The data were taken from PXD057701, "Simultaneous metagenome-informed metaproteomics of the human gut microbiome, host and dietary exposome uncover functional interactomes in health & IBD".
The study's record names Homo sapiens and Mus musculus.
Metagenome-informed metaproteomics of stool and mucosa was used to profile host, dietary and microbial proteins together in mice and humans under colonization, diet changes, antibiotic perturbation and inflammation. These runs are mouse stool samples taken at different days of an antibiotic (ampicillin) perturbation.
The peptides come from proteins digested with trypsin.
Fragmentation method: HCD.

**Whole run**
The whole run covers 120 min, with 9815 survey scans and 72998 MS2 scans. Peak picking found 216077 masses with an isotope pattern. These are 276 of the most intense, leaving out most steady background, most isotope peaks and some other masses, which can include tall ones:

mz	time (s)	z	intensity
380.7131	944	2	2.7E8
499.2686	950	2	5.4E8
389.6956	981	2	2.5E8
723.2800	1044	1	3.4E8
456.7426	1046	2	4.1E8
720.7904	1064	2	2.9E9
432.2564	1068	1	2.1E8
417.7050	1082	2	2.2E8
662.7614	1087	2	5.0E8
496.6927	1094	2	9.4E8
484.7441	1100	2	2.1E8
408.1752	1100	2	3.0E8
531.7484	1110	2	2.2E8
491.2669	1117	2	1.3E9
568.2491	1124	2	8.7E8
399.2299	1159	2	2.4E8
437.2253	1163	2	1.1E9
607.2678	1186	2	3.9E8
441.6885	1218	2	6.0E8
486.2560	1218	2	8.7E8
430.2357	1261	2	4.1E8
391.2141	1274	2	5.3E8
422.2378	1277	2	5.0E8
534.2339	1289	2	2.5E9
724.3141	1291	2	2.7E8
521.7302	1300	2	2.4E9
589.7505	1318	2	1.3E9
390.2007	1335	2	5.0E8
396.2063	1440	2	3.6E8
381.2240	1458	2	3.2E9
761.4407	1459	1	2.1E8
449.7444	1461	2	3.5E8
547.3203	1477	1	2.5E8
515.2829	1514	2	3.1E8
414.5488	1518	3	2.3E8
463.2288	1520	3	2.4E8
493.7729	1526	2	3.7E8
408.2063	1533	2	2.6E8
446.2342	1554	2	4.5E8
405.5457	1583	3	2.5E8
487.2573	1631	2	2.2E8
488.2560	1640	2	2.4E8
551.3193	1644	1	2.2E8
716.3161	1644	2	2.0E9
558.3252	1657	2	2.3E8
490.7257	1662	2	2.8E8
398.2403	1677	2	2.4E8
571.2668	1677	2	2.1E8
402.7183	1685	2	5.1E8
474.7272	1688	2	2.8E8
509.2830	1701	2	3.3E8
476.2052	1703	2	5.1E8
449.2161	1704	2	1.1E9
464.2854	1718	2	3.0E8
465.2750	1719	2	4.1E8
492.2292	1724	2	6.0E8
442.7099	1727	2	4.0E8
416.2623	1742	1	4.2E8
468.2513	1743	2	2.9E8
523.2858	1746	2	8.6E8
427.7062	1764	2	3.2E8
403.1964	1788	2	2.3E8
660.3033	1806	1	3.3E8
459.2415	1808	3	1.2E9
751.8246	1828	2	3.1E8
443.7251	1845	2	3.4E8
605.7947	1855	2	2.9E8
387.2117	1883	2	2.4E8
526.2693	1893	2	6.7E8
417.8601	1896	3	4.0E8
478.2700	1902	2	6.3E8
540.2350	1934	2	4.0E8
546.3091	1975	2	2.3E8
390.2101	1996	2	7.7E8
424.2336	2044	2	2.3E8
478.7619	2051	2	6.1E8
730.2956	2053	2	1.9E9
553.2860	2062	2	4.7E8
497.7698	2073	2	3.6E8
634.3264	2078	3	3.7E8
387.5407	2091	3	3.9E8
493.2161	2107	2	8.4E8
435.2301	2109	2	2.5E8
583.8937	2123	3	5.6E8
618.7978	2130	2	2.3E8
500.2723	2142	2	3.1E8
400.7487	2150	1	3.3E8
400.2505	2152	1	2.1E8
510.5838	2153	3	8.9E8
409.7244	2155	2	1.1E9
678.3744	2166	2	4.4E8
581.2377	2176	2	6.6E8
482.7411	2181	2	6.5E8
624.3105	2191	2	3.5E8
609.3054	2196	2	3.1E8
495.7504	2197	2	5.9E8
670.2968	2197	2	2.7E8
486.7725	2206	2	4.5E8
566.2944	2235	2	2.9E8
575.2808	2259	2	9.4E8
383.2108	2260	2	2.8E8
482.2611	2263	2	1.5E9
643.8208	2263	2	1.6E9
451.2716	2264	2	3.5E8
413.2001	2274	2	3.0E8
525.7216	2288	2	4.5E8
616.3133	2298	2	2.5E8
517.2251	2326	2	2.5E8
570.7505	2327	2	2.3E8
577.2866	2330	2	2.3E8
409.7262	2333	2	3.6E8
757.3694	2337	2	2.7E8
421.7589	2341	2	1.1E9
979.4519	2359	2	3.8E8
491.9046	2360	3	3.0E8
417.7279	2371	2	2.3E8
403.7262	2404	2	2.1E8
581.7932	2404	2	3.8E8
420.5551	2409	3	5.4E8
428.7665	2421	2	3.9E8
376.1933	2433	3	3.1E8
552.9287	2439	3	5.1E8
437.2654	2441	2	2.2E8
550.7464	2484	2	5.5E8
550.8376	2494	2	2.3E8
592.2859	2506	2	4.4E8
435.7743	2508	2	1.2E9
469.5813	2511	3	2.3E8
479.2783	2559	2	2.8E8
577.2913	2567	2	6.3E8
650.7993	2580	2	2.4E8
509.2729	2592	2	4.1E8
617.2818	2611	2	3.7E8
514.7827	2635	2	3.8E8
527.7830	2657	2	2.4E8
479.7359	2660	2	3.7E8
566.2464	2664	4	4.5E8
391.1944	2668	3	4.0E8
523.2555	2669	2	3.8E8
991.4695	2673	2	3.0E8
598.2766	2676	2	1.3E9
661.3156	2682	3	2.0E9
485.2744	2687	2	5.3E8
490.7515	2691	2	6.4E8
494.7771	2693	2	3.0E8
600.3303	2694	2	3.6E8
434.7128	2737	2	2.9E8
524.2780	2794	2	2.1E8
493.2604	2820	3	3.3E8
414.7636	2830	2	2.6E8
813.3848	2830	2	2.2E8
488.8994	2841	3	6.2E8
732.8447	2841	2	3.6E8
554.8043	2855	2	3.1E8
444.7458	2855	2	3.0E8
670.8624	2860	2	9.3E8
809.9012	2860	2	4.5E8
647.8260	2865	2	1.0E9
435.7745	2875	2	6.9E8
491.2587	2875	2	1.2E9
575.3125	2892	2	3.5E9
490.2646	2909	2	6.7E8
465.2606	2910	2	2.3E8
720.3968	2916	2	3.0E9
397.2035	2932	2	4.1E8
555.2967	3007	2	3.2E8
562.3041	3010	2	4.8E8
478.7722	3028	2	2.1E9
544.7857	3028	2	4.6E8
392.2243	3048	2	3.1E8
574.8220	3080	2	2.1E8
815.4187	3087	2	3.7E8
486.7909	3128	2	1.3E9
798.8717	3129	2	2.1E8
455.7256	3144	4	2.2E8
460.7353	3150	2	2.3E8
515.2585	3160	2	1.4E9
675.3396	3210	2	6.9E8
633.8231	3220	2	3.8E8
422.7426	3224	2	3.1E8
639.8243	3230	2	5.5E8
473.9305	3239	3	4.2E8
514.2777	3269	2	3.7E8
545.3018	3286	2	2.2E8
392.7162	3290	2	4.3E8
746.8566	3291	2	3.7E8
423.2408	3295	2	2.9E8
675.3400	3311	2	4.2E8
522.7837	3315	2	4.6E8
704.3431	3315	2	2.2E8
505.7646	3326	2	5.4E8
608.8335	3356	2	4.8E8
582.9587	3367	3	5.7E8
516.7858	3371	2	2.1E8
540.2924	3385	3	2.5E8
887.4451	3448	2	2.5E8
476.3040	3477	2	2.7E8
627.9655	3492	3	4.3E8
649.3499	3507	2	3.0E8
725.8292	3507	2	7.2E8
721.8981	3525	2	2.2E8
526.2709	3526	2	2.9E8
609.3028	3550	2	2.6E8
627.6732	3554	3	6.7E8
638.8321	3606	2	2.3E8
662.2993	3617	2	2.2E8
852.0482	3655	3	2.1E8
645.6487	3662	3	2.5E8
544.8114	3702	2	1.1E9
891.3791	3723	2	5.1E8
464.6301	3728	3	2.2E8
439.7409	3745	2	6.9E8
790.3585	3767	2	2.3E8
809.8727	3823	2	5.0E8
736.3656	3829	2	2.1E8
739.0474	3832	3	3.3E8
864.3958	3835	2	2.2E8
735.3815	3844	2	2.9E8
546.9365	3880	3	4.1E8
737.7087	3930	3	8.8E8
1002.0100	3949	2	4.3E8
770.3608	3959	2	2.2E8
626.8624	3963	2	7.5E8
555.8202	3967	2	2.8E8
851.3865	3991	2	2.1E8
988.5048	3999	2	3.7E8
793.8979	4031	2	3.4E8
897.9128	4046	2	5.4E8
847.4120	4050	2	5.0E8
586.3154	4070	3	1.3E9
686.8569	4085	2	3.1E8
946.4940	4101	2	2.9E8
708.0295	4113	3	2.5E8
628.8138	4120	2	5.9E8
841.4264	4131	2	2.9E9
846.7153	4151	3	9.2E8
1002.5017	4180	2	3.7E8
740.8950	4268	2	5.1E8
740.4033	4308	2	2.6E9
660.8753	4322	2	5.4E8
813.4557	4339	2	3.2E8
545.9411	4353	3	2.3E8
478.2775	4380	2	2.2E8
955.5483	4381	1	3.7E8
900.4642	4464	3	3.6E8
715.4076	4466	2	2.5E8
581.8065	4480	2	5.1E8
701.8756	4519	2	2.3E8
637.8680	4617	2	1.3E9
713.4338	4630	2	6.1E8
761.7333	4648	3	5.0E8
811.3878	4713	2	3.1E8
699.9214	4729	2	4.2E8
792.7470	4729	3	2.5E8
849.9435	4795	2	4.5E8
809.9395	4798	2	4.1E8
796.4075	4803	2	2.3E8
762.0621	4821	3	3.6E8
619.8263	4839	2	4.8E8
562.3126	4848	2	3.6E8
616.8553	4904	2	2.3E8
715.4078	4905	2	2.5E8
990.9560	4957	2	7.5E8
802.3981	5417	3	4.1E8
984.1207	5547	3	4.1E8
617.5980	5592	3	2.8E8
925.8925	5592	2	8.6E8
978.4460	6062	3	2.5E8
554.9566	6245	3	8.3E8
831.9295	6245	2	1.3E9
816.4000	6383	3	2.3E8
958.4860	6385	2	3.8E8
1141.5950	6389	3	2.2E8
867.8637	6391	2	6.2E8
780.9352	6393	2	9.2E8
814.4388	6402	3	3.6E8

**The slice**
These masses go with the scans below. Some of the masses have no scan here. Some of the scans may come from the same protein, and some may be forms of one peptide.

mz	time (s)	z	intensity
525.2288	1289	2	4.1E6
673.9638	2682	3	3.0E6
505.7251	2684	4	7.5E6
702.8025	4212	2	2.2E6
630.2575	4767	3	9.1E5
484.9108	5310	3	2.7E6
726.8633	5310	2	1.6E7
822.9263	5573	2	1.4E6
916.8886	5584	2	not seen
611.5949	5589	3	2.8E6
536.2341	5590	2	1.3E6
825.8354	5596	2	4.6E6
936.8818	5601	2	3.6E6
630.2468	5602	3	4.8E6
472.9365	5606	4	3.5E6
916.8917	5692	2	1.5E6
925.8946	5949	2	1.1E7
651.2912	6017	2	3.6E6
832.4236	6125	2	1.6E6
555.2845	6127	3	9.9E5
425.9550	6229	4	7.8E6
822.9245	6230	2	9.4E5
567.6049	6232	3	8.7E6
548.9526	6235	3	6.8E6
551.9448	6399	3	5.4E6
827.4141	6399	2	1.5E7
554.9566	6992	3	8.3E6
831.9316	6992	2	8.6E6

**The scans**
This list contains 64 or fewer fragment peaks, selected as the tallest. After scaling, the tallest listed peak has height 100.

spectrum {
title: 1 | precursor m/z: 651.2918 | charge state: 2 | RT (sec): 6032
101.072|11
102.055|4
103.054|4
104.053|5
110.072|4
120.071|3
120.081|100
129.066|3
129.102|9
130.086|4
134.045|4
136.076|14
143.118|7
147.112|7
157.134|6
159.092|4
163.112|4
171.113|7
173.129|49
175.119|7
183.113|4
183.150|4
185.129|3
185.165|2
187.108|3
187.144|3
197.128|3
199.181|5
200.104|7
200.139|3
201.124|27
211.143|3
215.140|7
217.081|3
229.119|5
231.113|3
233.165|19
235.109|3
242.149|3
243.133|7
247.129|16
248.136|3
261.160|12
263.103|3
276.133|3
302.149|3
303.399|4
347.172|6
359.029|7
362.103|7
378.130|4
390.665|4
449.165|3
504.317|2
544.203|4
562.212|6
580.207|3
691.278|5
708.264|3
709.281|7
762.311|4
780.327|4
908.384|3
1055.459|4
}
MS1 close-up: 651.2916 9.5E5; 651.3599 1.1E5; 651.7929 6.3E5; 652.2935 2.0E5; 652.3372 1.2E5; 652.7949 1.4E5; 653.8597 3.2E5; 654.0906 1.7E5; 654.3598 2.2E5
Fragment assignments: 134.05 y1 +D, 247.13 y2 +L, 201.12 b2 +TV, 562.21 b5 +MDD, 709.28 b6 +F, 780.33 b7 +A, 908.38 b8 +Q, 1055.46 b9 +F, 229.12 y2-H2O, 183.11 b2-H2O, 544.20 b5-H2O, 691.28 b6-H2O, 762.31 b7-H2O, 173.13 a2, 200.10 AQ internal, 233.17 FL-CO internal, 235.11 DF-CO internal, 261.16 FL internal, 263.10 DF internal, 276.13 QF internal, 347.17 FAQ internal, 362.10 MDD internal, 378.13 DDF internal, 449.17 DDFA internal, 101.07 immonium Q, 104.05 immonium M, 120.08 immonium F
Ranked matches:
* TVMDDFAQFLD - 0.99
From: Albumin (Alb, P07724, Mus musculus)

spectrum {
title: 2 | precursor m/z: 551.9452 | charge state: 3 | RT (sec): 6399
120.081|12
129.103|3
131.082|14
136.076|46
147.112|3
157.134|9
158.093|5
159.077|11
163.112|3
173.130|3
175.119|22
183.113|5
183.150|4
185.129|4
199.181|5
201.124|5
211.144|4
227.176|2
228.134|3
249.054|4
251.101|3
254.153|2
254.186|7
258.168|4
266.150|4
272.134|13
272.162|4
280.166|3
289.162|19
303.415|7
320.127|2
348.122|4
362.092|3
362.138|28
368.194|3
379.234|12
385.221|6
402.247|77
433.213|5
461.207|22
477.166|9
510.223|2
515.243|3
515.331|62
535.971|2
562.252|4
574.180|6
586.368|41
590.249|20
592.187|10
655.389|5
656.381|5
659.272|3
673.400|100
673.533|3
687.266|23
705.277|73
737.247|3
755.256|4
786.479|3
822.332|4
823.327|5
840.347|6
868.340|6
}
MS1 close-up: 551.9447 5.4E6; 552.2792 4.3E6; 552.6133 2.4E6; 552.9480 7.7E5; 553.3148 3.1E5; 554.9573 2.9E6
Fragment assignments: 175.12 y1 +R, 289.16 y2 +N, 402.25 y3 +L, 515.33 y4 +I, 258.17 y4^2+, 586.37 y5 +A, 673.40 y6 +S, 786.48 y7 +L, 211.14 b2 +LP, 362.14 b3 +C(triox), 461.21 b4 +V, 590.25 b5 +E, 705.28 b6 +D, 868.34 b7 +Y, 158.09 y1-NH3, 272.13 y2-NH3, 385.22 y3-NH3, 655.39 y6-H2O, 687.27 b6-H2O, 183.15 a2, 433.21 a4, 562.25 a5, 840.35 a7, 131.08 SA-CO internal, 157.13 AI-CO internal, 159.08 SA internal, 173.13 LS-CO internal, 183.11 LS-H2O internal, 185.13 AI internal, 199.18 IL-CO internal, 201.12 LS internal, 227.18 IL internal, 228.13 LN internal, 249.05 PC(triox) internal, 272.16 LSA internal, 348.12 PC(triox)V internal, 477.17 PC(triox)VE internal, 755.26 PC(triox)VEDY internal, 136.08 immonium Y
Ranked matches:
* LPC(triox)VEDYLSAILNR - 0.90
From: Albumin (Alb, P07724, Mus musculus)

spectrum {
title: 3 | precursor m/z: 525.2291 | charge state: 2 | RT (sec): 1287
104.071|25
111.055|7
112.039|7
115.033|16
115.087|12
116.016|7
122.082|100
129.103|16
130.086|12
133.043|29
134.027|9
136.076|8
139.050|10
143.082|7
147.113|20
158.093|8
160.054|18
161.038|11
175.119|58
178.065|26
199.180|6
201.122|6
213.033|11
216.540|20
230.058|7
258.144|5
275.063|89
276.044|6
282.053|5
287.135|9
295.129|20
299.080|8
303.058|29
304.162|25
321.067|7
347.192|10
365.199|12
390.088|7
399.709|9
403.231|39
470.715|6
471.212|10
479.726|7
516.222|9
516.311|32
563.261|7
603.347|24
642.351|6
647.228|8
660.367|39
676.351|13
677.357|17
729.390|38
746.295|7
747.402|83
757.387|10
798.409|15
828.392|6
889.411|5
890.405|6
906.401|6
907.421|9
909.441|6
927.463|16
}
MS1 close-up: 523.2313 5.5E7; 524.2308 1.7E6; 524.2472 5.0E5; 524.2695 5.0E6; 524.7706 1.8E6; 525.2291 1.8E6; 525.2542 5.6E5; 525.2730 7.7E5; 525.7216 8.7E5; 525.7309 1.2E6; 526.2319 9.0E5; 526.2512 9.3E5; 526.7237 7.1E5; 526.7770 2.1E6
Fragment assignments: 175.12 y1 +R, 304.16 y2 +E, 403.23 y3 +V, 516.31 y4 +L, 603.35 y5 +S, 660.37 y6 +G, 729.39 y7 +S(-h2o), 365.20 y7^2+, 321.07 b2 +C(cam)C(cam), 390.09 b3 +S(-h2o), 647.23 b6 +GSL, 746.30 b7 +V, 158.09 y1-NH3, 287.14 y2-NH3, 642.35 y6-H2O, 303.06 b2-H2O, 133.04 a1, 516.22 precursor-H2O^2+, 258.14 GSL internal
Ranked matches:
* C(cam)C(cam)S(-h2o)GSLVER - 0.90
From: Albumin (Alb, P07724, Mus musculus)

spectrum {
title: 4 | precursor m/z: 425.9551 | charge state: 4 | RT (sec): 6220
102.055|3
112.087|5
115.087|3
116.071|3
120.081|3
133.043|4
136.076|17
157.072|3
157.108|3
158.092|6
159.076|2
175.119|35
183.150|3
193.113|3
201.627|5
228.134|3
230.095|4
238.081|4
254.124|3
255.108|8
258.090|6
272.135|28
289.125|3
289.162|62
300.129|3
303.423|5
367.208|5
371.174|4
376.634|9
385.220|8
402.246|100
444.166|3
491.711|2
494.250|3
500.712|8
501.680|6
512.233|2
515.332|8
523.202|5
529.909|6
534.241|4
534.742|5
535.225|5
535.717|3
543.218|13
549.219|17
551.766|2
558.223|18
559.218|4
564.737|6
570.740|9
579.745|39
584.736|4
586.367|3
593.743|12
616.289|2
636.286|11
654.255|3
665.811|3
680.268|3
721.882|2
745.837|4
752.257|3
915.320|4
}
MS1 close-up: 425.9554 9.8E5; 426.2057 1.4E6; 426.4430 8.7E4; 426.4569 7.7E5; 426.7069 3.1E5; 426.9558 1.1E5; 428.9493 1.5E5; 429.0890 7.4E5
Relative to scan 2, the neutral mass is about 46.98 Da heavier. Shared peaks include scan 2's y1, y2, y3, y4 and y5. Moved by the same mass: that scan's b6 to 752.26, b7 to 915.32.
Fragment assignments: 175.12 y1 +R, 289.16 y2 +N, 402.25 y3 +L, 201.63 y3^2+, 515.33 y4 +I, 586.37 y5 +A, 551.77 y9^2+, 616.29 y10^2+ +E, 665.81 y11^2+ +V, 745.84 y12^2+ +C(cam), 371.17 b3 +LPC(cam), 752.26 b6 +VED(ca), 915.32 b7 +Y, 157.11 y1-H2O, 158.09 y1-NH3, 272.14 y2-NH3, 385.22 y3-NH3, 193.11 y3-NH3^2+, 183.15 a2, 159.08 SA internal, 228.13 LN internal, 230.10 PC(cam)-CO internal, 258.09 PC(cam) internal, 102.06 immonium E, 112.09 immonium R-NH3, 133.04 immonium C(cam), 136.08 immonium Y
Ranked matches:
* LPC(cam)VEDYLSAILNR + a calcium ion in place of two protons (+37.947 Da) (site open) - 0.90
From: Albumin (Alb, P07724, Mus musculus)

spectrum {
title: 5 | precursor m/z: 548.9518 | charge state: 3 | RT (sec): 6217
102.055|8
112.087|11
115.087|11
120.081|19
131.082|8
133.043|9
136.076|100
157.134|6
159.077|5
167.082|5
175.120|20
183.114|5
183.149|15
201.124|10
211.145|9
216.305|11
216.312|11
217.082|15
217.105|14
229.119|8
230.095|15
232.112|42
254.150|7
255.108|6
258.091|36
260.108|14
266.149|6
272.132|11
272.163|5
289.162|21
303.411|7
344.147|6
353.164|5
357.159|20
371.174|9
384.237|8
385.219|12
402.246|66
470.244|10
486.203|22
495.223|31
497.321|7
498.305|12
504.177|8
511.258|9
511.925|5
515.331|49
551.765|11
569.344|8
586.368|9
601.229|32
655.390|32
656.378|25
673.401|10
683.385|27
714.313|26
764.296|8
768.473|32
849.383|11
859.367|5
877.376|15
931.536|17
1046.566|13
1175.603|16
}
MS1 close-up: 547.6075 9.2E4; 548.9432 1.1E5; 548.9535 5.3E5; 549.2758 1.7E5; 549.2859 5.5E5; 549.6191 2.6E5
Against scan 2, the neutral mass is about 8.98 Da lighter. Recurring here: that scan's b2, y1, y2, y3, y4 and y5.
Fragment assignments: 175.12 y1 +R, 289.16 y2 +N, 402.25 y3 +L, 515.33 y4 +I, 586.37 y5 +A, 655.39 y6 +S(-h2o), 768.47 y7 +L, 931.54 y8 +Y, 1046.57 y9 +D, 1175.60 y10 +E, 511.26 y13^3+ +PC(cam)V, 211.15 b2 +LP, 371.17 b3 +C(cam), 470.24 b4 +V, 714.31 b6 +ED, 877.38 b7 +Y, 384.24 y3-H2O, 385.22 y3-NH3, 497.32 y4-H2O, 498.31 y4-NH3, 569.34 y5-NH3, 353.16 b3-H2O, 859.37 b7-H2O, 183.15 a2, 849.38 a7, 183.11 LS(-h2o) internal, 201.12 VE-CO internal, 229.12 VE internal, 230.10 PC(cam)-CO internal, 232.11 C(cam)V-CO internal, 254.15 LS(-h2o)A internal, 258.09 PC(cam) internal, 260.11 C(cam)V internal, 344.15 VED internal, 357.16 PC(cam)V internal, 486.20 PC(cam)VE internal, 504.18 C(cam)VED internal, 601.23 PC(cam)VED internal, 764.30 PC(cam)VEDY internal, 102.06 immonium E, 112.09 immonium R-NH3, 133.04 immonium C(cam), 136.08 immonium Y
Ranked matches:
* LPC(cam)VEDYLS(-h2o)AILNR - 0.85
* something unlisted - 0.15
From: Albumin (Alb, P07724, Mus musculus)

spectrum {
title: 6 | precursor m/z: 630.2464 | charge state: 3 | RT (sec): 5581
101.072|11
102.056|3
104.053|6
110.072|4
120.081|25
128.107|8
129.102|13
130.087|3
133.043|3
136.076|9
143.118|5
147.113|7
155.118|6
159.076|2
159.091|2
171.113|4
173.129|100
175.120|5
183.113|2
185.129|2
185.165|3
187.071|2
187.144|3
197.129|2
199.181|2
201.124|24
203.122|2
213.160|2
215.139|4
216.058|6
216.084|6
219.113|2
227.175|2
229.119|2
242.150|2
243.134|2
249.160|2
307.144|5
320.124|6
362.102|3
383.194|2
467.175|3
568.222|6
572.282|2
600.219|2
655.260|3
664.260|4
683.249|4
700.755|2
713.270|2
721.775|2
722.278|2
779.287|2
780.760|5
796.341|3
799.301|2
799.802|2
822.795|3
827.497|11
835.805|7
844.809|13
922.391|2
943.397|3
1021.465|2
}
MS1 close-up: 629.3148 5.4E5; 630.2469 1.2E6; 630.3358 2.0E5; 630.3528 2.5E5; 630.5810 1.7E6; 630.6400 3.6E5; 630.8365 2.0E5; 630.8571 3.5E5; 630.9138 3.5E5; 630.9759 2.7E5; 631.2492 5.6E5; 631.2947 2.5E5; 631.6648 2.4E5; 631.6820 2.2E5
Fragment assignments: 147.11 y1 +K, 307.14 y2 +C(cam), 467.18 y3 +C(cam), 568.22 y4 +T, 683.25 y5 +D, 796.34 y6 +L, 943.40 y7 +F, 721.78 y11^2+, 779.29 y12^2+ +D, 844.81 y13^2+ +M, 201.12 b2 +TV, 129.10 y1-H2O, 130.09 y1-NH3, 835.81 y13-H2O^2+, 183.11 b2-H2O, 173.13 a2, 219.11 FA internal, 229.12 LD internal, 101.07 immonium Q, 104.05 immonium M, 120.08 immonium F, 133.04 immonium C(cam), 722.28 y11^2+ M+1
Ranked matches:
* TVMDDFAQFLDTC(cam)C(cam)K + a calcium ion in place of two protons (+37.947 Da) (site open) - 0.90
From: Albumin (Alb, P07724, Mus musculus)

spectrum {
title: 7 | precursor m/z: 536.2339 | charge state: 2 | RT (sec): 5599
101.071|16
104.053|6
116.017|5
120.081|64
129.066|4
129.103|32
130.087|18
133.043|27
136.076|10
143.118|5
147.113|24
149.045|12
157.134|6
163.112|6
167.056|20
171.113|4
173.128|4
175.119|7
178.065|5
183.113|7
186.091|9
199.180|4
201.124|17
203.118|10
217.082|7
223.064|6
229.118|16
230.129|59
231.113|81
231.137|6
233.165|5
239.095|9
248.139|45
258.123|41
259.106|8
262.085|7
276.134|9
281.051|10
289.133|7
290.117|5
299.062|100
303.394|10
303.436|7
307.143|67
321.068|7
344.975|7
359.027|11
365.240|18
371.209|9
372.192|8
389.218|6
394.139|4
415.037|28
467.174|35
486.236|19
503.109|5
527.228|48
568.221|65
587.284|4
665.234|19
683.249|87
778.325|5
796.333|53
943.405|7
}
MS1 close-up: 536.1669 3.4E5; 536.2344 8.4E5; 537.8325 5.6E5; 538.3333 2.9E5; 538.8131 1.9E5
Relative to scan 6, the neutral mass is about 817.26 Da lighter. Shared peaks include scan 6's y1, y2, y3, y4, y5, y6 and y7.
Fragment assignments: 147.11 y1 +K, 307.14 y2 +C(cam), 467.17 y3 +C(cam), 568.22 y4 +T, 683.25 y5 +D, 796.33 y6 +L, 943.41 y7 +F, 276.13 b2 +QF, 389.22 b3 +L, 129.10 y1-H2O, 130.09 y1-NH3, 289.13 y2-H2O, 290.12 y2-NH3, 665.23 y5-H2O, 778.33 y6-H2O, 258.12 b2-H2O, 259.11 b2-NH3, 371.21 b3-H2O, 372.19 b3-NH3, 486.24 b4-H2O, 587.28 b5-H2O, 101.07 a1, 248.14 a2, 527.23 precursor-H2O^2+, 201.12 LD-CO internal, 217.08 DT internal, 229.12 LD internal, 262.09 TC(cam) internal, 321.07 C(cam)C(cam) internal, 120.08 immonium F, 133.04 immonium C(cam)
Ranked matches:
* QFLDTC(cam)C(cam)K - 0.99
From: Albumin (Alb, P07724, Mus musculus)

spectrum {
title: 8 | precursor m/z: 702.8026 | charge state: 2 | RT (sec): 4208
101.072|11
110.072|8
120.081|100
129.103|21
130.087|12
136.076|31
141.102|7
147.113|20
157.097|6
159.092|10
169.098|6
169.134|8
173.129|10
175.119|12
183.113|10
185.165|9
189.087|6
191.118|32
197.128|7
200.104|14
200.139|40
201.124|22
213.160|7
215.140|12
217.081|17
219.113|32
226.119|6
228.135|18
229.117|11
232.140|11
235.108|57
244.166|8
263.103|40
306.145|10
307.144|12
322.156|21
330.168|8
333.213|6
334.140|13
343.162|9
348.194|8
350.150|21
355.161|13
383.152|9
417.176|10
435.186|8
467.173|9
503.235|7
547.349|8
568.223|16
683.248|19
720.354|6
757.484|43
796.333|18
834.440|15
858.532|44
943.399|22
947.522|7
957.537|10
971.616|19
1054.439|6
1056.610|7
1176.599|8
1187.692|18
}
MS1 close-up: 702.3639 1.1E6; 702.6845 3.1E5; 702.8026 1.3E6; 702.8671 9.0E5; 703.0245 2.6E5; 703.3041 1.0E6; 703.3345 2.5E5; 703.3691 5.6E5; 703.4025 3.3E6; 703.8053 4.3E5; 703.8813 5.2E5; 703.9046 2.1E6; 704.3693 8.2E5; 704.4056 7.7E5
Against scan 7, the neutral mass is about 333.14 Da heavier. The peaks in common include scan 7's y1, y2, y3, y4, y5, y6 and y7.
Fragment assignments: 147.11 y1 +K, 307.14 y2 +C(cam), 467.17 y3 +C(cam), 568.22 y4 +T, 683.25 y5 +D, 796.33 y6 +L, 943.40 y7 +F, 263.10 b2 +DF, 334.14 b3 +A, 129.10 y1-H2O, 130.09 y1-NH3, 1054.44 y8-NH3, 235.11 a2, 306.15 a3, 330.17 LDT internal, 101.07 immonium Q, 120.08 immonium F
Ranked matches:
* DFAQFLDTC(cam)C(cam)K - 0.99
From: Albumin (Alb, P07724, Mus musculus)

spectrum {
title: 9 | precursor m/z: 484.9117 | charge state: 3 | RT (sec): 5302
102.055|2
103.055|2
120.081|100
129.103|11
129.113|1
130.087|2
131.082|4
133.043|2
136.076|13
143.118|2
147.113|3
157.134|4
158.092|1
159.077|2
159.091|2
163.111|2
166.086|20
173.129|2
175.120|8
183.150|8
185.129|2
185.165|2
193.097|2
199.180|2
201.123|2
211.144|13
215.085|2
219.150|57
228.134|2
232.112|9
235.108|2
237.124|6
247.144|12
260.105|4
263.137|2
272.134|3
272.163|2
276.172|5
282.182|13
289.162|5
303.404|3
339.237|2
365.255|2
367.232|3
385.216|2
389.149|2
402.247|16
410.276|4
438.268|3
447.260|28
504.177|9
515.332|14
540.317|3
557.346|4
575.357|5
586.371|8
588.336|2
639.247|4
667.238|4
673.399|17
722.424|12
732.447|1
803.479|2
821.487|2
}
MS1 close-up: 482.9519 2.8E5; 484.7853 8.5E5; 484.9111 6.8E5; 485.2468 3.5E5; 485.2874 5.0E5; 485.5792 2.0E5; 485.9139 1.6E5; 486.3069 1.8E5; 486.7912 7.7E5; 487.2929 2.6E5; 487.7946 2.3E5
Against scan 5, the neutral mass is about 192.12 Da lighter. Recurring here: scan 5's y1, y2, y3, y4 and y5.
Fragment assignments: 175.12 y1 +R, 289.16 y2 +N, 402.25 y3 +L, 515.33 y4 +I, 586.37 y5 +A, 673.40 y6 +S, 260.11 b2 +C(cam)V, 389.15 b3 +E, 504.18 b4 +D, 667.24 b5 +Y, 158.09 y1-NH3, 272.13 y2-NH3, 385.22 y3-NH3, 133.04 a1, 232.11 a2, 639.25 a5, 272.16 LSA internal, 102.06 immonium E, 129.11 immonium R, 136.08 immonium Y
Ranked matches:
* C(cam)VEDYLSAILNR - 0.99
From: Albumin (Alb, P07724, Mus musculus)

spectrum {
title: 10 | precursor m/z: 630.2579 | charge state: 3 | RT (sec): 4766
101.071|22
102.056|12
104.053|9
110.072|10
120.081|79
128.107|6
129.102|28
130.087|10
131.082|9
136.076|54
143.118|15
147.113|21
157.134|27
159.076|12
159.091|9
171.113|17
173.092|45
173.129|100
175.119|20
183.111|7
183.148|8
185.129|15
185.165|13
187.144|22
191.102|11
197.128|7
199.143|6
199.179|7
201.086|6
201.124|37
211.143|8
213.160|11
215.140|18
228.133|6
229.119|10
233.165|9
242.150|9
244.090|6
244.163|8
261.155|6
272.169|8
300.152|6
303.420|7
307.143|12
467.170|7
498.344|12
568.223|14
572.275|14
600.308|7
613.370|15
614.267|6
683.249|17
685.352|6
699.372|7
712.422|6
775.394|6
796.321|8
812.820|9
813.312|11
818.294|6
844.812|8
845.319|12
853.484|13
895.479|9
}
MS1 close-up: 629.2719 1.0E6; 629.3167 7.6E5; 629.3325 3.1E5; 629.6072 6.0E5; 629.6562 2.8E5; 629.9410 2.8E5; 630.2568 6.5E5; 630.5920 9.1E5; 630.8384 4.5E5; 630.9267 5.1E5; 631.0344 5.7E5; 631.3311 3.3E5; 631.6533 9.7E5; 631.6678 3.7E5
Same precursor as scan 6, but 14 min earlier. A modification may sit on another residue here, which would move the fragments between the two sites. Shared peaks include scan 6's b2, y1, y2, y3, y4, y5 and y13^2+.
Fragment assignments: 147.11 y1 +K, 307.14 y2 +C(cam), 467.17 y3 +C(cam), 568.22 y4 +T, 683.25 y5 +D, 844.81 y13^2+, 201.12 b2 +TV, 818.29 b7, 129.10 y1-H2O, 130.09 y1-NH3, 812.82 y13-CH4SO^2+, 183.11 b2-H2O, 173.13 a2, 101.07 immonium Q, 104.05 immonium M, 120.08 immonium F, 845.32 y13^2+ M+1
Ranked matches:
* TVM(ox)DDFAQFLDTC(cam)C(cam)K plus a sodium ion in place of a proton (+21.982 Da), site not determined - 0.90
From: Albumin (Alb, P07724, Mus musculus)

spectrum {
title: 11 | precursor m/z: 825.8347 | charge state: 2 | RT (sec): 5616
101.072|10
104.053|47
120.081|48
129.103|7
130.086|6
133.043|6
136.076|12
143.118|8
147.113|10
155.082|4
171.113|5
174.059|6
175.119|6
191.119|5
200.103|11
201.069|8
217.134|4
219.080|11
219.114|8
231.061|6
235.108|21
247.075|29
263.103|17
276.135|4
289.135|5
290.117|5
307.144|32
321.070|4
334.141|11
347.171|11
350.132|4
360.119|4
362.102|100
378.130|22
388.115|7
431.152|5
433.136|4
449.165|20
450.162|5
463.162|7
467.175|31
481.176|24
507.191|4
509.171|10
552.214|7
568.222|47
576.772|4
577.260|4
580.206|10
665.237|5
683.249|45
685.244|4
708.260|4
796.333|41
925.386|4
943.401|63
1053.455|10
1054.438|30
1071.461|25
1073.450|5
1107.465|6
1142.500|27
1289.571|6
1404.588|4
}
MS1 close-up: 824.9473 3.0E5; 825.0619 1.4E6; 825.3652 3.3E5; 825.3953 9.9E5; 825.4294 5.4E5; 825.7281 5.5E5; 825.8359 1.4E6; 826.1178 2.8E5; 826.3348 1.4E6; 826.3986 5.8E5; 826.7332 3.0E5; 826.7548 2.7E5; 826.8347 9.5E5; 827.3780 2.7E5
Against scan 8, this peptide measures about 246.06 Da heavier. Recurring here: that scan's y1, y2, y3, y4, y5, y6 and y7. Shifted by that mass: that scan's b2 to 509.17 (b4 here), b3 to 580.21 (b5 here).
Fragment assignments: 147.11 y1 +K, 307.14 y2 +C(cam), 467.18 y3 +C(cam), 568.22 y4 +T, 683.25 y5 +D, 796.33 y6 +L, 943.40 y7 +F, 1071.46 y8 +Q, 1142.50 y9 +A, 1289.57 y10 +F, 1404.59 y11 +D, 247.08 b2 +MD, 362.10 b3 +D, 509.17 b4 +F, 580.21 b5 +A, 708.26 b6 +Q, 129.10 y1-H2O, 130.09 y1-NH3, 289.14 y2-H2O, 290.12 y2-NH3, 449.17 y3-H2O, 665.24 y5-H2O, 925.39 y7-H2O, 1053.46 y8-H2O, 1054.44 y8-NH3, 219.08 a2, 481.18 a4, 552.21 a5, 191.12 FA-CO internal, 200.10 AQ internal, 219.11 FA internal, 231.06 DD internal, 235.11 DF-CO internal, 263.10 DF internal, 276.14 QF internal, 321.07 C(cam)C(cam) internal, 334.14 DFA internal, 347.17 FAQ internal, 378.13 DDF internal, 101.07 immonium Q, 104.05 immonium M, 120.08 immonium F, 133.04 immonium C(cam)
Ranked matches:
* MDDFAQFLDTC(cam)C(cam)K - 0.99
From: Albumin (Alb, P07724, Mus musculus)

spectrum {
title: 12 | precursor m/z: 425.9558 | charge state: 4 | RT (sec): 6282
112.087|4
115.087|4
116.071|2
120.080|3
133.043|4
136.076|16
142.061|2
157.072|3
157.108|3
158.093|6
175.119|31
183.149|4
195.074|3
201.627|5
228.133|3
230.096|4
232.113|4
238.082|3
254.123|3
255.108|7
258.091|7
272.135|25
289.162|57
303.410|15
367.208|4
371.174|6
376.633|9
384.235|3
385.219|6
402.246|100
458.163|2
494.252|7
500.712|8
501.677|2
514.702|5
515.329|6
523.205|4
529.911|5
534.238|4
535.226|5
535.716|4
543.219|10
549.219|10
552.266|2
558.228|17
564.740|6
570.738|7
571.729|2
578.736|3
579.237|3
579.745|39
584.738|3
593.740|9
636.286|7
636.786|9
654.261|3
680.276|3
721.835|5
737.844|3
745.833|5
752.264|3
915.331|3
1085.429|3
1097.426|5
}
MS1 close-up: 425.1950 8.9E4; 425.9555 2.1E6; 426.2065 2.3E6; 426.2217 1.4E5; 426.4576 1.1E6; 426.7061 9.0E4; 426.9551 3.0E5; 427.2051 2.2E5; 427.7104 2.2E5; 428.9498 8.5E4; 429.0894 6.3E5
Same precursor as scan 4. A modification may sit on another residue here, which would move the fragments between the two sites. Shared peaks include that scan's b6, b7, y1, y2, y3, y3^2+, y4 and y12^2+.
Fragment assignments: 175.12 y1 +R, 289.16 y2 +N, 402.25 y3 +L, 201.63 y3^2+, 515.33 y4 +I, 745.83 y12^2+, 371.17 b3 +LPC(cam), 752.26 b6 +VE(ca)D, 915.33 b7 +Y, 157.11 y1-H2O, 158.09 y1-NH3, 272.14 y2-NH3, 384.24 y3-H2O, 385.22 y3-NH3, 1097.43 b9-H2O, 183.15 a2, 228.13 LN internal, 230.10 PC(cam)-CO internal, 258.09 PC(cam) internal, 112.09 immonium R-NH3, 133.04 immonium C(cam), 136.08 immonium Y
Ranked matches:
* LPC(cam)VEDYLSAILNR and a calcium ion in place of two protons (+37.947 Da), position not fixed by the fragments - 0.90
From: Albumin (Alb, P07724, Mus musculus)

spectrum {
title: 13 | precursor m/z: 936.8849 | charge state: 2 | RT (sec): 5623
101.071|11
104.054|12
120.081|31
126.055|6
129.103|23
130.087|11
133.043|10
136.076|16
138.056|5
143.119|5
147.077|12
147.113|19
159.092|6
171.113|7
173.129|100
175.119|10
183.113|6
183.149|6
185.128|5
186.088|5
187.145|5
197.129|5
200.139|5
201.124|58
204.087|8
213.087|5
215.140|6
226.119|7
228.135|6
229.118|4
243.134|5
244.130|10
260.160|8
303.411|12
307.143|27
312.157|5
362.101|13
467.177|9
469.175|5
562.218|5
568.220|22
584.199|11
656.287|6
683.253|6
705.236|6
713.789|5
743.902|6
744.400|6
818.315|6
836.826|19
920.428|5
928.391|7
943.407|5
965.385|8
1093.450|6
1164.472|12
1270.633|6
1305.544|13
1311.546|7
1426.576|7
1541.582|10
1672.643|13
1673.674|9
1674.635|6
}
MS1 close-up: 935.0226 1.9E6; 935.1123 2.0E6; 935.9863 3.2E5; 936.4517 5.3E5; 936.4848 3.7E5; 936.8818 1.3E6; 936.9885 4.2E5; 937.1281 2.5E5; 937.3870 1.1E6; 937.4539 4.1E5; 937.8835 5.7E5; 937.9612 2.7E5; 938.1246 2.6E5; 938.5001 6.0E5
Fragment assignments: none
Ranked matches: unidentified

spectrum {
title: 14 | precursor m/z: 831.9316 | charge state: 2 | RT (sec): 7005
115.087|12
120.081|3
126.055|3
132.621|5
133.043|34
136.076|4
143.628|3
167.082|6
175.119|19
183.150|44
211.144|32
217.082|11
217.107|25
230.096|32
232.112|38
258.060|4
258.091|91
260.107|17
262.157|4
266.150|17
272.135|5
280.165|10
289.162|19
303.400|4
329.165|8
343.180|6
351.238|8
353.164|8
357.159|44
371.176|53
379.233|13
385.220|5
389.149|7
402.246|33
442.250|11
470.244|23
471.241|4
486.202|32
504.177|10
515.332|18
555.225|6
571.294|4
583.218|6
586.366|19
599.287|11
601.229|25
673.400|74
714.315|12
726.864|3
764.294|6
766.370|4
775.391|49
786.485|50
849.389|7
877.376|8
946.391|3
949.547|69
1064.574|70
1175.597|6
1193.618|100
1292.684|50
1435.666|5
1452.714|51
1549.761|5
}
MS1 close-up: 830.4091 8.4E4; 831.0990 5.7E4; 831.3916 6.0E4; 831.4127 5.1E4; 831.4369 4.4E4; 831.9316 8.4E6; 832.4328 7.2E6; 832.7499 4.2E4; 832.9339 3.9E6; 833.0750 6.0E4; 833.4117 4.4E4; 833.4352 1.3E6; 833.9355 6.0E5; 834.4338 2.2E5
Relative to scan 2, the neutral mass is about 9.03 Da heavier. The peaks in common include scan 2's b2, y1, y2, y3, y4, y5, y6 and y7. Shifted by that mass: that scan's b3 to 371.18, b4 to 470.24, b5 to 599.29, b6 to 714.32, b7 to 877.38.
Fragment assignments: 175.12 y1 +R, 289.16 y2 +N, 402.25 y3 +L, 515.33 y4 +I, 586.37 y5 +A, 673.40 y6 +S, 786.49 y7 +L, 949.55 y8 +Y, 1064.57 y9 +D, 1193.62 y10 +E, 1292.68 y11 +V, 1452.71 y12 +C(cam), 726.86 y12^2+, 1549.76 y13 +P, 775.39 y13^2+, 211.14 b2 +LP, 371.18 b3 +C(cam), 470.24 b4 +V, 599.29 b5 +E, 714.32 b6 +D, 877.38 b7 +Y, 272.14 y2-NH3, 385.22 y3-NH3, 1175.60 y10-H2O, 353.16 b3-H2O, 183.15 a2, 343.18 a3, 442.25 a4, 571.29 a5, 230.10 PC(cam)-CO internal, 232.11 C(cam)V-CO internal, 258.09 PC(cam) internal, 260.11 C(cam)V internal, 357.16 PC(cam)V internal, 389.15 C(cam)VE internal, 486.20 PC(cam)VE internal, 504.18 C(cam)VED internal, 601.23 PC(cam)VED internal, 764.29 PC(cam)VEDY internal, 133.04 immonium C(cam), 136.08 immonium Y
Ranked matches:
* LPC(cam)VEDYLSAILNR - 0.99
From: Albumin (Alb, P07724, Mus musculus)

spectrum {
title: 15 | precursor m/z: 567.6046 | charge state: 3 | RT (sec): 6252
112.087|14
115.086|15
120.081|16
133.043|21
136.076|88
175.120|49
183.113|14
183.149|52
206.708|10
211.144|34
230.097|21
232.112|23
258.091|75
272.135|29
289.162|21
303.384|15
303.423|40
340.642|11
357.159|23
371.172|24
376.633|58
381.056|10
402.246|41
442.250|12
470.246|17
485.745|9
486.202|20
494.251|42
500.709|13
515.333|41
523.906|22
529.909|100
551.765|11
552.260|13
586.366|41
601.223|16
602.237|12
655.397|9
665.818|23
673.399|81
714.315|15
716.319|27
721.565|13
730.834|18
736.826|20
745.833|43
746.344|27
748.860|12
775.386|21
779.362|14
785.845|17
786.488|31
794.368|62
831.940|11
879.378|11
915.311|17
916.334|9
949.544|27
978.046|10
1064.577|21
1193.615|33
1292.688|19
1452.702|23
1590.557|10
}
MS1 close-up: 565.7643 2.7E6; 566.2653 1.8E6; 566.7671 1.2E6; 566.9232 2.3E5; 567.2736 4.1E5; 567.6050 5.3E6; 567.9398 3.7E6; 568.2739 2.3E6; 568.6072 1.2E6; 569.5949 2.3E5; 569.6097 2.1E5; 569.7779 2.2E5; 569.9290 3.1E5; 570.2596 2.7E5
Same neutral mass as scan 4, at another charge. A modification may sit on another residue here, which would move the fragments between the two sites. Shared peaks include that scan's b7, y1, y2, y3, y4, y5, y11^2+ and y12^2+.
Fragment assignments: 175.12 y1 +R, 289.16 y2 +N, 402.25 y3 +L, 515.33 y4 +I, 586.37 y5 +A, 673.40 y6 +S, 786.49 y7 +L, 949.54 y8 +Y, 1064.58 y9 +D, 665.82 y11^2+ +VE(ca), 745.83 y12^2+ +C(cam), 794.37 y13^2+ +P, 529.91 y13^3+, 211.14 b2 +LP, 371.17 b3 +C(cam), 470.25 b4 +V, 915.31 b7 +E(ca)DY, 272.14 y2-NH3, 655.40 y6-H2O, 736.83 y12-H2O^2+, 785.85 y13-NH3^2+, 183.15 a2, 442.25 a4, 230.10 PC(cam)-CO internal, 258.09 PC(cam) internal, 357.16 PC(cam)V internal, 112.09 immonium R-NH3, 133.04 immonium C(cam), 136.08 immonium Y
Ranked matches:
* LPC(cam)VEDYLSAILNR and a calcium ion in place of two protons (+37.947 Da), position not fixed by the fragments - 0.90
From: Albumin (Alb, P07724, Mus musculus)

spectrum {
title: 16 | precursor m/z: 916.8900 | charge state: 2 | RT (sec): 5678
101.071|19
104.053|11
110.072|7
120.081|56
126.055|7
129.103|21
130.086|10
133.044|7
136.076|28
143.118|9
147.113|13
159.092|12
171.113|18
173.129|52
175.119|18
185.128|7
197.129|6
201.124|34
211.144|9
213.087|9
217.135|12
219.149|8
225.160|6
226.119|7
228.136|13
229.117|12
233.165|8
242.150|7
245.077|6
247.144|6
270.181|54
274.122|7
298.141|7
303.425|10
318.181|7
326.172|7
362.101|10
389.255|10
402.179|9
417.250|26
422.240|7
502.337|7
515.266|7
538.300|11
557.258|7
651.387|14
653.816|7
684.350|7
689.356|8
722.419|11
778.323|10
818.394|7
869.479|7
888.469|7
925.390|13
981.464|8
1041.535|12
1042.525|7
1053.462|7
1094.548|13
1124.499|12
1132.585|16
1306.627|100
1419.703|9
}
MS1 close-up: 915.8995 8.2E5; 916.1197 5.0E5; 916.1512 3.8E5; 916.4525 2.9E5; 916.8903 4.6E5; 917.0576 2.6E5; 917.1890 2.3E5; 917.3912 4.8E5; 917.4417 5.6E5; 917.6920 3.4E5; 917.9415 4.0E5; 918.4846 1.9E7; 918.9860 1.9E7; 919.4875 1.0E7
Fragment assignments: 147.11 y1 +K, 778.32 y6, 925.39 y7 +F, 1053.46 y8 +Q, 1124.50 y9 +A, 201.12 b2 +TV, 129.10 y1-H2O, 130.09 y1-NH3, 173.13 a2, 362.10 MDD internal, 101.07 immonium Q, 104.05 immonium M, 120.08 immonium F, 133.04 immonium C(cam)
Ranked matches:
* TVMDDFAQFLD(-h2o)TC(cam)C(cam)K - 0.20
* TVMDDFAQFLDT(-h2o)C(cam)C(cam)K - 0.15
* something unlisted - 0.65
From: Albumin (Alb, P07724, Mus musculus), if the peptide is right

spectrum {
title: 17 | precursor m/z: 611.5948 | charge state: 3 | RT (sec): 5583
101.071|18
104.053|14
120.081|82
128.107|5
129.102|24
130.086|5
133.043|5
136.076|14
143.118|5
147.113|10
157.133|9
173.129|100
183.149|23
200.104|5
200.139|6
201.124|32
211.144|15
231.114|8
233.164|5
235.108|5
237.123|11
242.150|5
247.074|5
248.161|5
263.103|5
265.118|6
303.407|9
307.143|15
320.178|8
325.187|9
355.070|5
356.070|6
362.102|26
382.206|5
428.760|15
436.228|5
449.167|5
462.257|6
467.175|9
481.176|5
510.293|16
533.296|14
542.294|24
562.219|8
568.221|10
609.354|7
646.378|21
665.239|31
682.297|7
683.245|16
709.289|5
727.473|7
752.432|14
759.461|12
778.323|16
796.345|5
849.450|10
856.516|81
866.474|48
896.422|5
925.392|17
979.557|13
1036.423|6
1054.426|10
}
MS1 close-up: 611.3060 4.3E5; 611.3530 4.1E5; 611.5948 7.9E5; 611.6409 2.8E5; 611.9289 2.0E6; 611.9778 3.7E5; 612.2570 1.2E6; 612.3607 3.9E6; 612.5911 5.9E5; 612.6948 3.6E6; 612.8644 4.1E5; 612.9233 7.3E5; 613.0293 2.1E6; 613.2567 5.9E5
Fragment assignments: none
Ranked matches: no reliable match

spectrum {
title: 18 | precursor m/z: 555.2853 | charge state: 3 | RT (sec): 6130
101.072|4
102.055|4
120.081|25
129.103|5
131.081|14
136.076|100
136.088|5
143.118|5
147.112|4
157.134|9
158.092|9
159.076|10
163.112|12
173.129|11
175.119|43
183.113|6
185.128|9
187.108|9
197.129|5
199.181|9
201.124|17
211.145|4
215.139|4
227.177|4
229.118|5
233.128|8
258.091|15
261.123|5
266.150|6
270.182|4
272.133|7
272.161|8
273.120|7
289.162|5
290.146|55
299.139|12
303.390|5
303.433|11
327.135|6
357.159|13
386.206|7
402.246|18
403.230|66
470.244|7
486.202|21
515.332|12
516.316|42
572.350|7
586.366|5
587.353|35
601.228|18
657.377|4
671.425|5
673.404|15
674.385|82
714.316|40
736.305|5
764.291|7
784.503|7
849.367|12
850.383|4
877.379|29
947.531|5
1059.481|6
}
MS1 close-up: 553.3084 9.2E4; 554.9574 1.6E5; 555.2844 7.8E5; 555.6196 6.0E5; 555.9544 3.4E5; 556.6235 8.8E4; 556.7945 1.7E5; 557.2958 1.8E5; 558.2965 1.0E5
Relative to scan 14, the neutral mass is about 0.99 Da heavier. Recurring here: that scan's b2, b4, b6, b7 and y1. Shifted by that mass: that scan's y2 to 290.15, y3 to 403.23, y4 to 516.32, y5 to 587.35, y6 to 674.39.
Fragment assignments: 175.12 y1 +R, 290.15 y2 +N(deam), 403.23 y3 +L, 516.32 y4 +I, 587.35 y5 +A, 674.39 y6 +S, 211.15 b2 +LP, 470.24 b4 +C(cam)V, 714.32 b6 +ED, 877.38 b7 +Y, 158.09 y1-NH3, 273.12 y2-NH3, 386.21 y3-NH3, 1059.48 b9-H2O, 131.08 SA-CO internal, 157.13 AI-CO internal, 159.08 SA internal, 173.13 LS-CO internal, 183.11 LS-H2O internal, 185.13 AI internal, 199.18 IL-CO internal, 201.12 LS internal, 227.18 IL internal, 229.12 VE internal, 258.09 PC(cam) internal, 272.16 LSA internal, 357.16 PC(cam)V internal, 486.20 PC(cam)VE internal, 601.23 PC(cam)VED internal, 764.29 PC(cam)VEDY internal, 102.06 immonium E, 136.08 immonium Y
Ranked matches:
* LPC(cam)VEDYLSAILN(deam)R - 0.98
From: Albumin (Alb, P07724, Mus musculus)

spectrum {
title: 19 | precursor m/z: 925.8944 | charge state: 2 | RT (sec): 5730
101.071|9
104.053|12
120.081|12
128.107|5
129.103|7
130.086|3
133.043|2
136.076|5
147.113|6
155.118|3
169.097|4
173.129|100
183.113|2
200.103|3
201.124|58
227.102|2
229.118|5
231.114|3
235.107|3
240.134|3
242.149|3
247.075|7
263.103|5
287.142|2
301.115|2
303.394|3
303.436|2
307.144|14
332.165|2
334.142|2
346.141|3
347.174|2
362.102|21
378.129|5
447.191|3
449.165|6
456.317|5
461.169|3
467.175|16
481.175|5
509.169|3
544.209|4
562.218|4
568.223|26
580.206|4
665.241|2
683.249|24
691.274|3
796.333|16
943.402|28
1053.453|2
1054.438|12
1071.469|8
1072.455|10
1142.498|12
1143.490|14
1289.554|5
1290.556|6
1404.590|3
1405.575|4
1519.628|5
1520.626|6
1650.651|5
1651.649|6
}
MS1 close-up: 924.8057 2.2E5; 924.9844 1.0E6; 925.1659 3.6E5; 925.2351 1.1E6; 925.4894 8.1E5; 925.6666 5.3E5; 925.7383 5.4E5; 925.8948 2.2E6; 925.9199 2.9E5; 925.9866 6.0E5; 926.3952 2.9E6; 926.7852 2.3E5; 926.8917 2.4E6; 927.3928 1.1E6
Compared with scan 6, the neutral mass is about 37.94 Da lighter. The peaks in common include scan 6's b2, y1, y2, y3, y4, y5, y6 and y7.
Fragment assignments: 147.11 y1 +K, 307.14 y2 +C(cam), 467.18 y3 +C(cam), 568.22 y4 +T, 683.25 y5 +D, 796.33 y6 +L, 943.40 y7 +F, 1071.47 y8 +Q, 1142.50 y9 +A, 1404.59 y11 +DF, 1519.63 y12 +D, 1650.65 y13 +M, 201.12 b2 +TV, 332.17 b3 +M, 447.19 b4 +D, 562.22 b5 +D, 129.10 y1-H2O, 130.09 y1-NH3, 449.17 y3-H2O, 665.24 y5-H2O, 1053.45 y8-H2O, 1054.44 y8-NH3, 183.11 b2-H2O, 544.21 b5-H2O, 691.27 b6-H2O, 173.13 a2, 200.10 AQ internal, 229.12 LD internal, 231.11 VM internal, 235.11 DF-CO internal, 247.08 MD internal, 263.10 DF internal, 334.14 DFA internal, 346.14 VMD internal, 347.17 FAQ internal, 362.10 MDD internal, 378.13 DDF internal, 461.17 VMDD internal, 509.17 MDDF internal, 101.07 immonium Q, 104.05 immonium M, 120.08 immonium F, 133.04 immonium C(cam), 1520.63 y12 M+1, 1651.65 y13 M+1
Ranked matches:
* TVMDDFAQFLDTC(cam)C(cam)K - 0.99
From: Albumin (Alb, P07724, Mus musculus)

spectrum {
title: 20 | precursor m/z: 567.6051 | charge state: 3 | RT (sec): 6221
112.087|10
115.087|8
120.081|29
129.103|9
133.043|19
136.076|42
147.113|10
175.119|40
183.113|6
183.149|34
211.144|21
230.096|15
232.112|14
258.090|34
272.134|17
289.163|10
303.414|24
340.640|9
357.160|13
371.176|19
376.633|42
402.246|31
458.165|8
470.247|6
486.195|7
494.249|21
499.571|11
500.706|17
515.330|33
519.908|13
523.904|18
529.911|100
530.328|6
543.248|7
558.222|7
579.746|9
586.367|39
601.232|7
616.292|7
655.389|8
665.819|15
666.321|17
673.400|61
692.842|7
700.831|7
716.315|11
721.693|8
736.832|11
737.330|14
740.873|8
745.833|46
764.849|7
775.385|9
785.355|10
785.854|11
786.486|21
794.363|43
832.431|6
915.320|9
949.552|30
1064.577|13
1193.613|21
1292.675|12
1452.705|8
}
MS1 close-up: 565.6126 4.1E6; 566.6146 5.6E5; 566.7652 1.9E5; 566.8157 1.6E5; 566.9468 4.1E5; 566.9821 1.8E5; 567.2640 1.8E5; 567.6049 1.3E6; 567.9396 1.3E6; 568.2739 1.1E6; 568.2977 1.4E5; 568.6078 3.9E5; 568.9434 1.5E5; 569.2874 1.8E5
The same neutral mass as scan 12, at another charge. A modification may sit on another residue here, which would move the fragments between the two sites. Shared peaks include scan 12's b3, b7, y1, y2, y3, y4 and y12^2+.
Fragment assignments: 175.12 y1 +R, 289.16 y2 +N, 402.25 y3 +L, 515.33 y4 +I, 586.37 y5 +A, 673.40 y6 +S, 786.49 y7 +L, 949.55 y8 +Y, 616.29 y10^2+ +ED(ca), 665.82 y11^2+ +V, 745.83 y12^2+ +C(cam), 794.36 y13^2+ +P, 529.91 y13^3+, 211.14 b2 +LP, 371.18 b3 +C(cam), 470.25 b4 +V, 915.32 b7 +ED(ca)Y, 272.13 y2-NH3, 655.39 y6-H2O, 543.25 y9-NH3^2+, 736.83 y12-H2O^2+, 737.33 y12-NH3^2+, 785.36 y13-H2O^2+, 785.85 y13-NH3^2+, 183.15 a2, 230.10 PC(cam)-CO internal, 258.09 PC(cam) internal, 357.16 PC(cam)V internal, 112.09 immonium R-NH3, 133.04 immonium C(cam), 136.08 immonium Y, 666.32 y11^2+ M+1
Ranked matches:
* LPC(cam)VEDYLSAILNR with a calcium ion in place of two protons (+37.947 Da); the site is not settled - 0.90
From: Albumin (Alb, P07724, Mus musculus)

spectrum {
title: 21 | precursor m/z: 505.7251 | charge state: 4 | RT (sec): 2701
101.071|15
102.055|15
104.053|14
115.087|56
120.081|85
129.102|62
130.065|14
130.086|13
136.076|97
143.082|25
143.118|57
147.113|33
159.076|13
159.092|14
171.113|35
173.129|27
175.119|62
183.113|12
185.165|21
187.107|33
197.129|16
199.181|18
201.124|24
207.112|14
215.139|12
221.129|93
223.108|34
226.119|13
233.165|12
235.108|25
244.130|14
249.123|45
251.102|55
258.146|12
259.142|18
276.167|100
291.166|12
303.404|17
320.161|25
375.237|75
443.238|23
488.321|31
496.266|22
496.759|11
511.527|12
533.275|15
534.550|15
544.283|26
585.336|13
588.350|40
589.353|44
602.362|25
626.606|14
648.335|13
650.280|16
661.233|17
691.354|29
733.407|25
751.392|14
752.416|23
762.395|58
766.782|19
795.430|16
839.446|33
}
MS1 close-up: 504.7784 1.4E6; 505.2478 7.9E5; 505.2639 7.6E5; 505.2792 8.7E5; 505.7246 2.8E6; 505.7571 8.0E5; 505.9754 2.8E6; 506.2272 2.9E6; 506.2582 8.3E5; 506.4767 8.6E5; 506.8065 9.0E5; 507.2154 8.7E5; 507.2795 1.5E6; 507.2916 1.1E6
Fragment assignments: 175.12 y1 +R, 276.17 y2 +T, 375.24 y3 +V, 488.32 y4 +L, 602.36 y5 +N, 443.24 y8^2+ +EGP, 626.61 y16^3+, 650.28 y17^3+ +A, 143.08 b2 +AA, 661.23 b12^2+, 766.78 b14^2+ +PN, 259.14 y2-NH3, 585.34 y5-NH3, 115.09 a2, 102.06 immonium E, 120.08 immonium F
Ranked matches:
* AADKDTC(cam)FSTEGPNLVTR and a calcium ion in place of two protons (+37.947 Da), position not fixed by the fragments - 0.90
From: Albumin (Alb, P07724, Mus musculus)

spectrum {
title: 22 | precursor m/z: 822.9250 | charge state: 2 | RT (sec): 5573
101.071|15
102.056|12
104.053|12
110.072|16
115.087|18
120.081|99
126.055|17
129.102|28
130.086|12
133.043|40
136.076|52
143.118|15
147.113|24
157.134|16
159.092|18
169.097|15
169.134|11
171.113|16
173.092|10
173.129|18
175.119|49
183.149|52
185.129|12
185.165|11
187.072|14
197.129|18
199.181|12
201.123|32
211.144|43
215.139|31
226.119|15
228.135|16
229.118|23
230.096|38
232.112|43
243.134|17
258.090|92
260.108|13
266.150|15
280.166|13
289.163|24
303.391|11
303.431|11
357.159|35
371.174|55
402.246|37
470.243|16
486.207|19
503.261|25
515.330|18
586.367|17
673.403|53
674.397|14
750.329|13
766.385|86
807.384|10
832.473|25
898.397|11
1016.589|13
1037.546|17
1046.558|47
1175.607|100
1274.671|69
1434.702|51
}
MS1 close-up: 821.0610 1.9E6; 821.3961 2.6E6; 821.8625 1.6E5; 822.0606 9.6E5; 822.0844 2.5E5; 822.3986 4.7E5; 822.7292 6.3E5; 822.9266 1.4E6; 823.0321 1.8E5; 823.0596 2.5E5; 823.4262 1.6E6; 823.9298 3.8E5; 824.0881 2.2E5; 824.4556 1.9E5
Same neutral mass as scan 5, at another charge, but 11 min earlier. A modification may sit on another residue here, which would move the fragments between the two sites. Shared peaks include that scan's b4, y1, y2, y3, y4, y5, y9 and y10.
Fragment assignments: 175.12 y1 +R, 289.16 y2 +N, 402.25 y3 +L, 515.33 y4 +I, 586.37 y5 +A, 673.40 y6 +S, 1046.56 y9 +D(-h2o)YL, 1175.61 y10 +E, 1274.67 y11 +V, 1434.70 y12 +C(cam), 766.39 y13^2+ +P, 211.14 b2 +LP, 371.17 b3 +C(cam), 470.24 b4 +V, 183.15 a2, 157.13 AI-CO internal, 173.13 LS-CO internal, 185.13 AI internal, 201.12 LS internal, 228.14 LN internal, 229.12 VE internal, 230.10 PC(cam)-CO internal, 232.11 C(cam)V-CO internal, 258.09 PC(cam) internal, 260.11 C(cam)V internal, 357.16 PC(cam)V internal, 102.06 immonium E, 133.04 immonium C(cam), 136.08 immonium Y
Ranked matches:
* LPC(cam)VED(-h2o)YLSAILNR - 0.85
* something unlisted - 0.15
From: Albumin (Alb, P07724, Mus musculus)

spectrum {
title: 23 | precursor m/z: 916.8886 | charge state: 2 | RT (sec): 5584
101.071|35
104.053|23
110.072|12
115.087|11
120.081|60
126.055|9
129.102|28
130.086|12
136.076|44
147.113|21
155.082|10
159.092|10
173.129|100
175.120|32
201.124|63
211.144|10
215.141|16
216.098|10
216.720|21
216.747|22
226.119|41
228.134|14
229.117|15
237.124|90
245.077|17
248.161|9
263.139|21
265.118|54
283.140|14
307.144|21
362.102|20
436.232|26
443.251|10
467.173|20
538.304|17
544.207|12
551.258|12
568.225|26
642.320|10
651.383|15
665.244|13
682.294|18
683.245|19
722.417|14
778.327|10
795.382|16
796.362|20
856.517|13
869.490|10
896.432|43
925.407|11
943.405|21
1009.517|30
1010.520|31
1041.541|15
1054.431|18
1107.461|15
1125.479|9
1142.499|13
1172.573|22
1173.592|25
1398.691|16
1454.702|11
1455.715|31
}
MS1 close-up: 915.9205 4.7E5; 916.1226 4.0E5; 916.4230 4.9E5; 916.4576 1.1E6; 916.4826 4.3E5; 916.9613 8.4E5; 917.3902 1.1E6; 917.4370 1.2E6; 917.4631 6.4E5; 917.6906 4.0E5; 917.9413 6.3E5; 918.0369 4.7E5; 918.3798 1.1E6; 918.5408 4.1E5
Fragment assignments: 147.11 y1 +K, 307.14 y2 +C(cam), 467.17 y3 +C(cam), 568.23 y4 +T, 683.25 y5 +D, 943.41 y7 +FL, 1142.50 y9 +AQ, 201.12 b2 +TV, 544.21 b5 +MDD(-h2o), 129.10 y1-H2O, 130.09 y1-NH3, 665.24 y5-H2O, 778.33 y6-H2O, 1054.43 y8-NH3, 1125.48 y9-NH3, 173.13 a2, 101.07 immonium Q, 104.05 immonium M, 120.08 immonium F
Ranked matches:
* TVMDD(-h2o)FAQFLDTC(cam)C(cam)K - 0.45
* TVMD(-h2o)DFAQFLDTC(cam)C(cam)K - 0.45
From: Albumin (Alb, P07724, Mus musculus)

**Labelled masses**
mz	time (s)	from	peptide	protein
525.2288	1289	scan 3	C(cam)C(cam)S(-h2o)GSLVER	Alb
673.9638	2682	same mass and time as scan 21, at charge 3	AADKDTC(cam)FSTEGPNLVTR + a calcium ion in place of two protons (+37.947 Da) (site open)	Alb
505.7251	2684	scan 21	AADKDTC(cam)FSTEGPNLVTR + a calcium ion in place of two protons (+37.947 Da) (site open)	Alb
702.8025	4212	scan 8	DFAQFLDTC(cam)C(cam)K	Alb
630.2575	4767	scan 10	TVM(ox)DDFAQFLDTC(cam)C(cam)K with a sodium ion in place of a proton (+21.982 Da) (unlocalised)	Alb
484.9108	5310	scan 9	C(cam)VEDYLSAILNR	Alb
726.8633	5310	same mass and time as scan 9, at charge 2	C(cam)VEDYLSAILNR	Alb
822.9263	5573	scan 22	LPC(cam)VED(-h2o)YLSAILNR	Alb
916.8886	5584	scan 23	TVMDD(-h2o)FAQFLDTC(cam)C(cam)K (site uncertain)	Alb
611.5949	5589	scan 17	unlabelled	-
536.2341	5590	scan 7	QFLDTC(cam)C(cam)K	Alb
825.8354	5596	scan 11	MDDFAQFLDTC(cam)C(cam)K	Alb
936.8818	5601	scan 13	unlabelled	-
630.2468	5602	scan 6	TVMDDFAQFLDTC(cam)C(cam)K with a calcium ion in place of two protons (+37.947 Da); the site is not settled	Alb
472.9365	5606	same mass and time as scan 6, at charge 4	TVMDDFAQFLDTC(cam)C(cam)K plus a calcium ion in place of two protons (+37.947 Da), site not determined	Alb
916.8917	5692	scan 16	TVMDDFAQFLD(-h2o)TC(cam)C(cam)K (only a guess)	Alb, if the peptide is right
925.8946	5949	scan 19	TVMDDFAQFLDTC(cam)C(cam)K	Alb
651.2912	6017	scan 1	TVMDDFAQFLD	Alb
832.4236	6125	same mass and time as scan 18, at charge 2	LPC(cam)VEDYLSAILN(deam)R	Alb
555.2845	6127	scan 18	LPC(cam)VEDYLSAILN(deam)R	Alb
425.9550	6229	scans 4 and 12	LPC(cam)VEDYLSAILNR plus a calcium ion in place of two protons (+37.947 Da), site not determined	Alb
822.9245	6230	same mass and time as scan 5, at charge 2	LPC(cam)VEDYLS(-h2o)AILNR	Alb
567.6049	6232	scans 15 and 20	LPC(cam)VEDYLSAILNR + a calcium ion in place of two protons (+37.947 Da) (site open)	Alb
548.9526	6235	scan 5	LPC(cam)VEDYLS(-h2o)AILNR	Alb
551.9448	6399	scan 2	LPC(triox)VEDYLSAILNR	Alb
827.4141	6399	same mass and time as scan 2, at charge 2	LPC(triox)VEDYLSAILNR	Alb
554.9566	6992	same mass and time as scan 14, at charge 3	LPC(cam)VEDYLSAILNR	Alb
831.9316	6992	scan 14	LPC(cam)VEDYLSAILNR	Alb

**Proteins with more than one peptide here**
- Scans 1, 2, 3, 4, 5, 6, 7, 8, 9, 10, 11, 12, 14, 15, 18, 19, 20, 21, 22 and 23: 9 peptides of Albumin (Alb, P07724, Mus musculus). These scans cover residues 470-483, 500-508 and 570-602 of its 608 residues. Scan 16 may belong here too.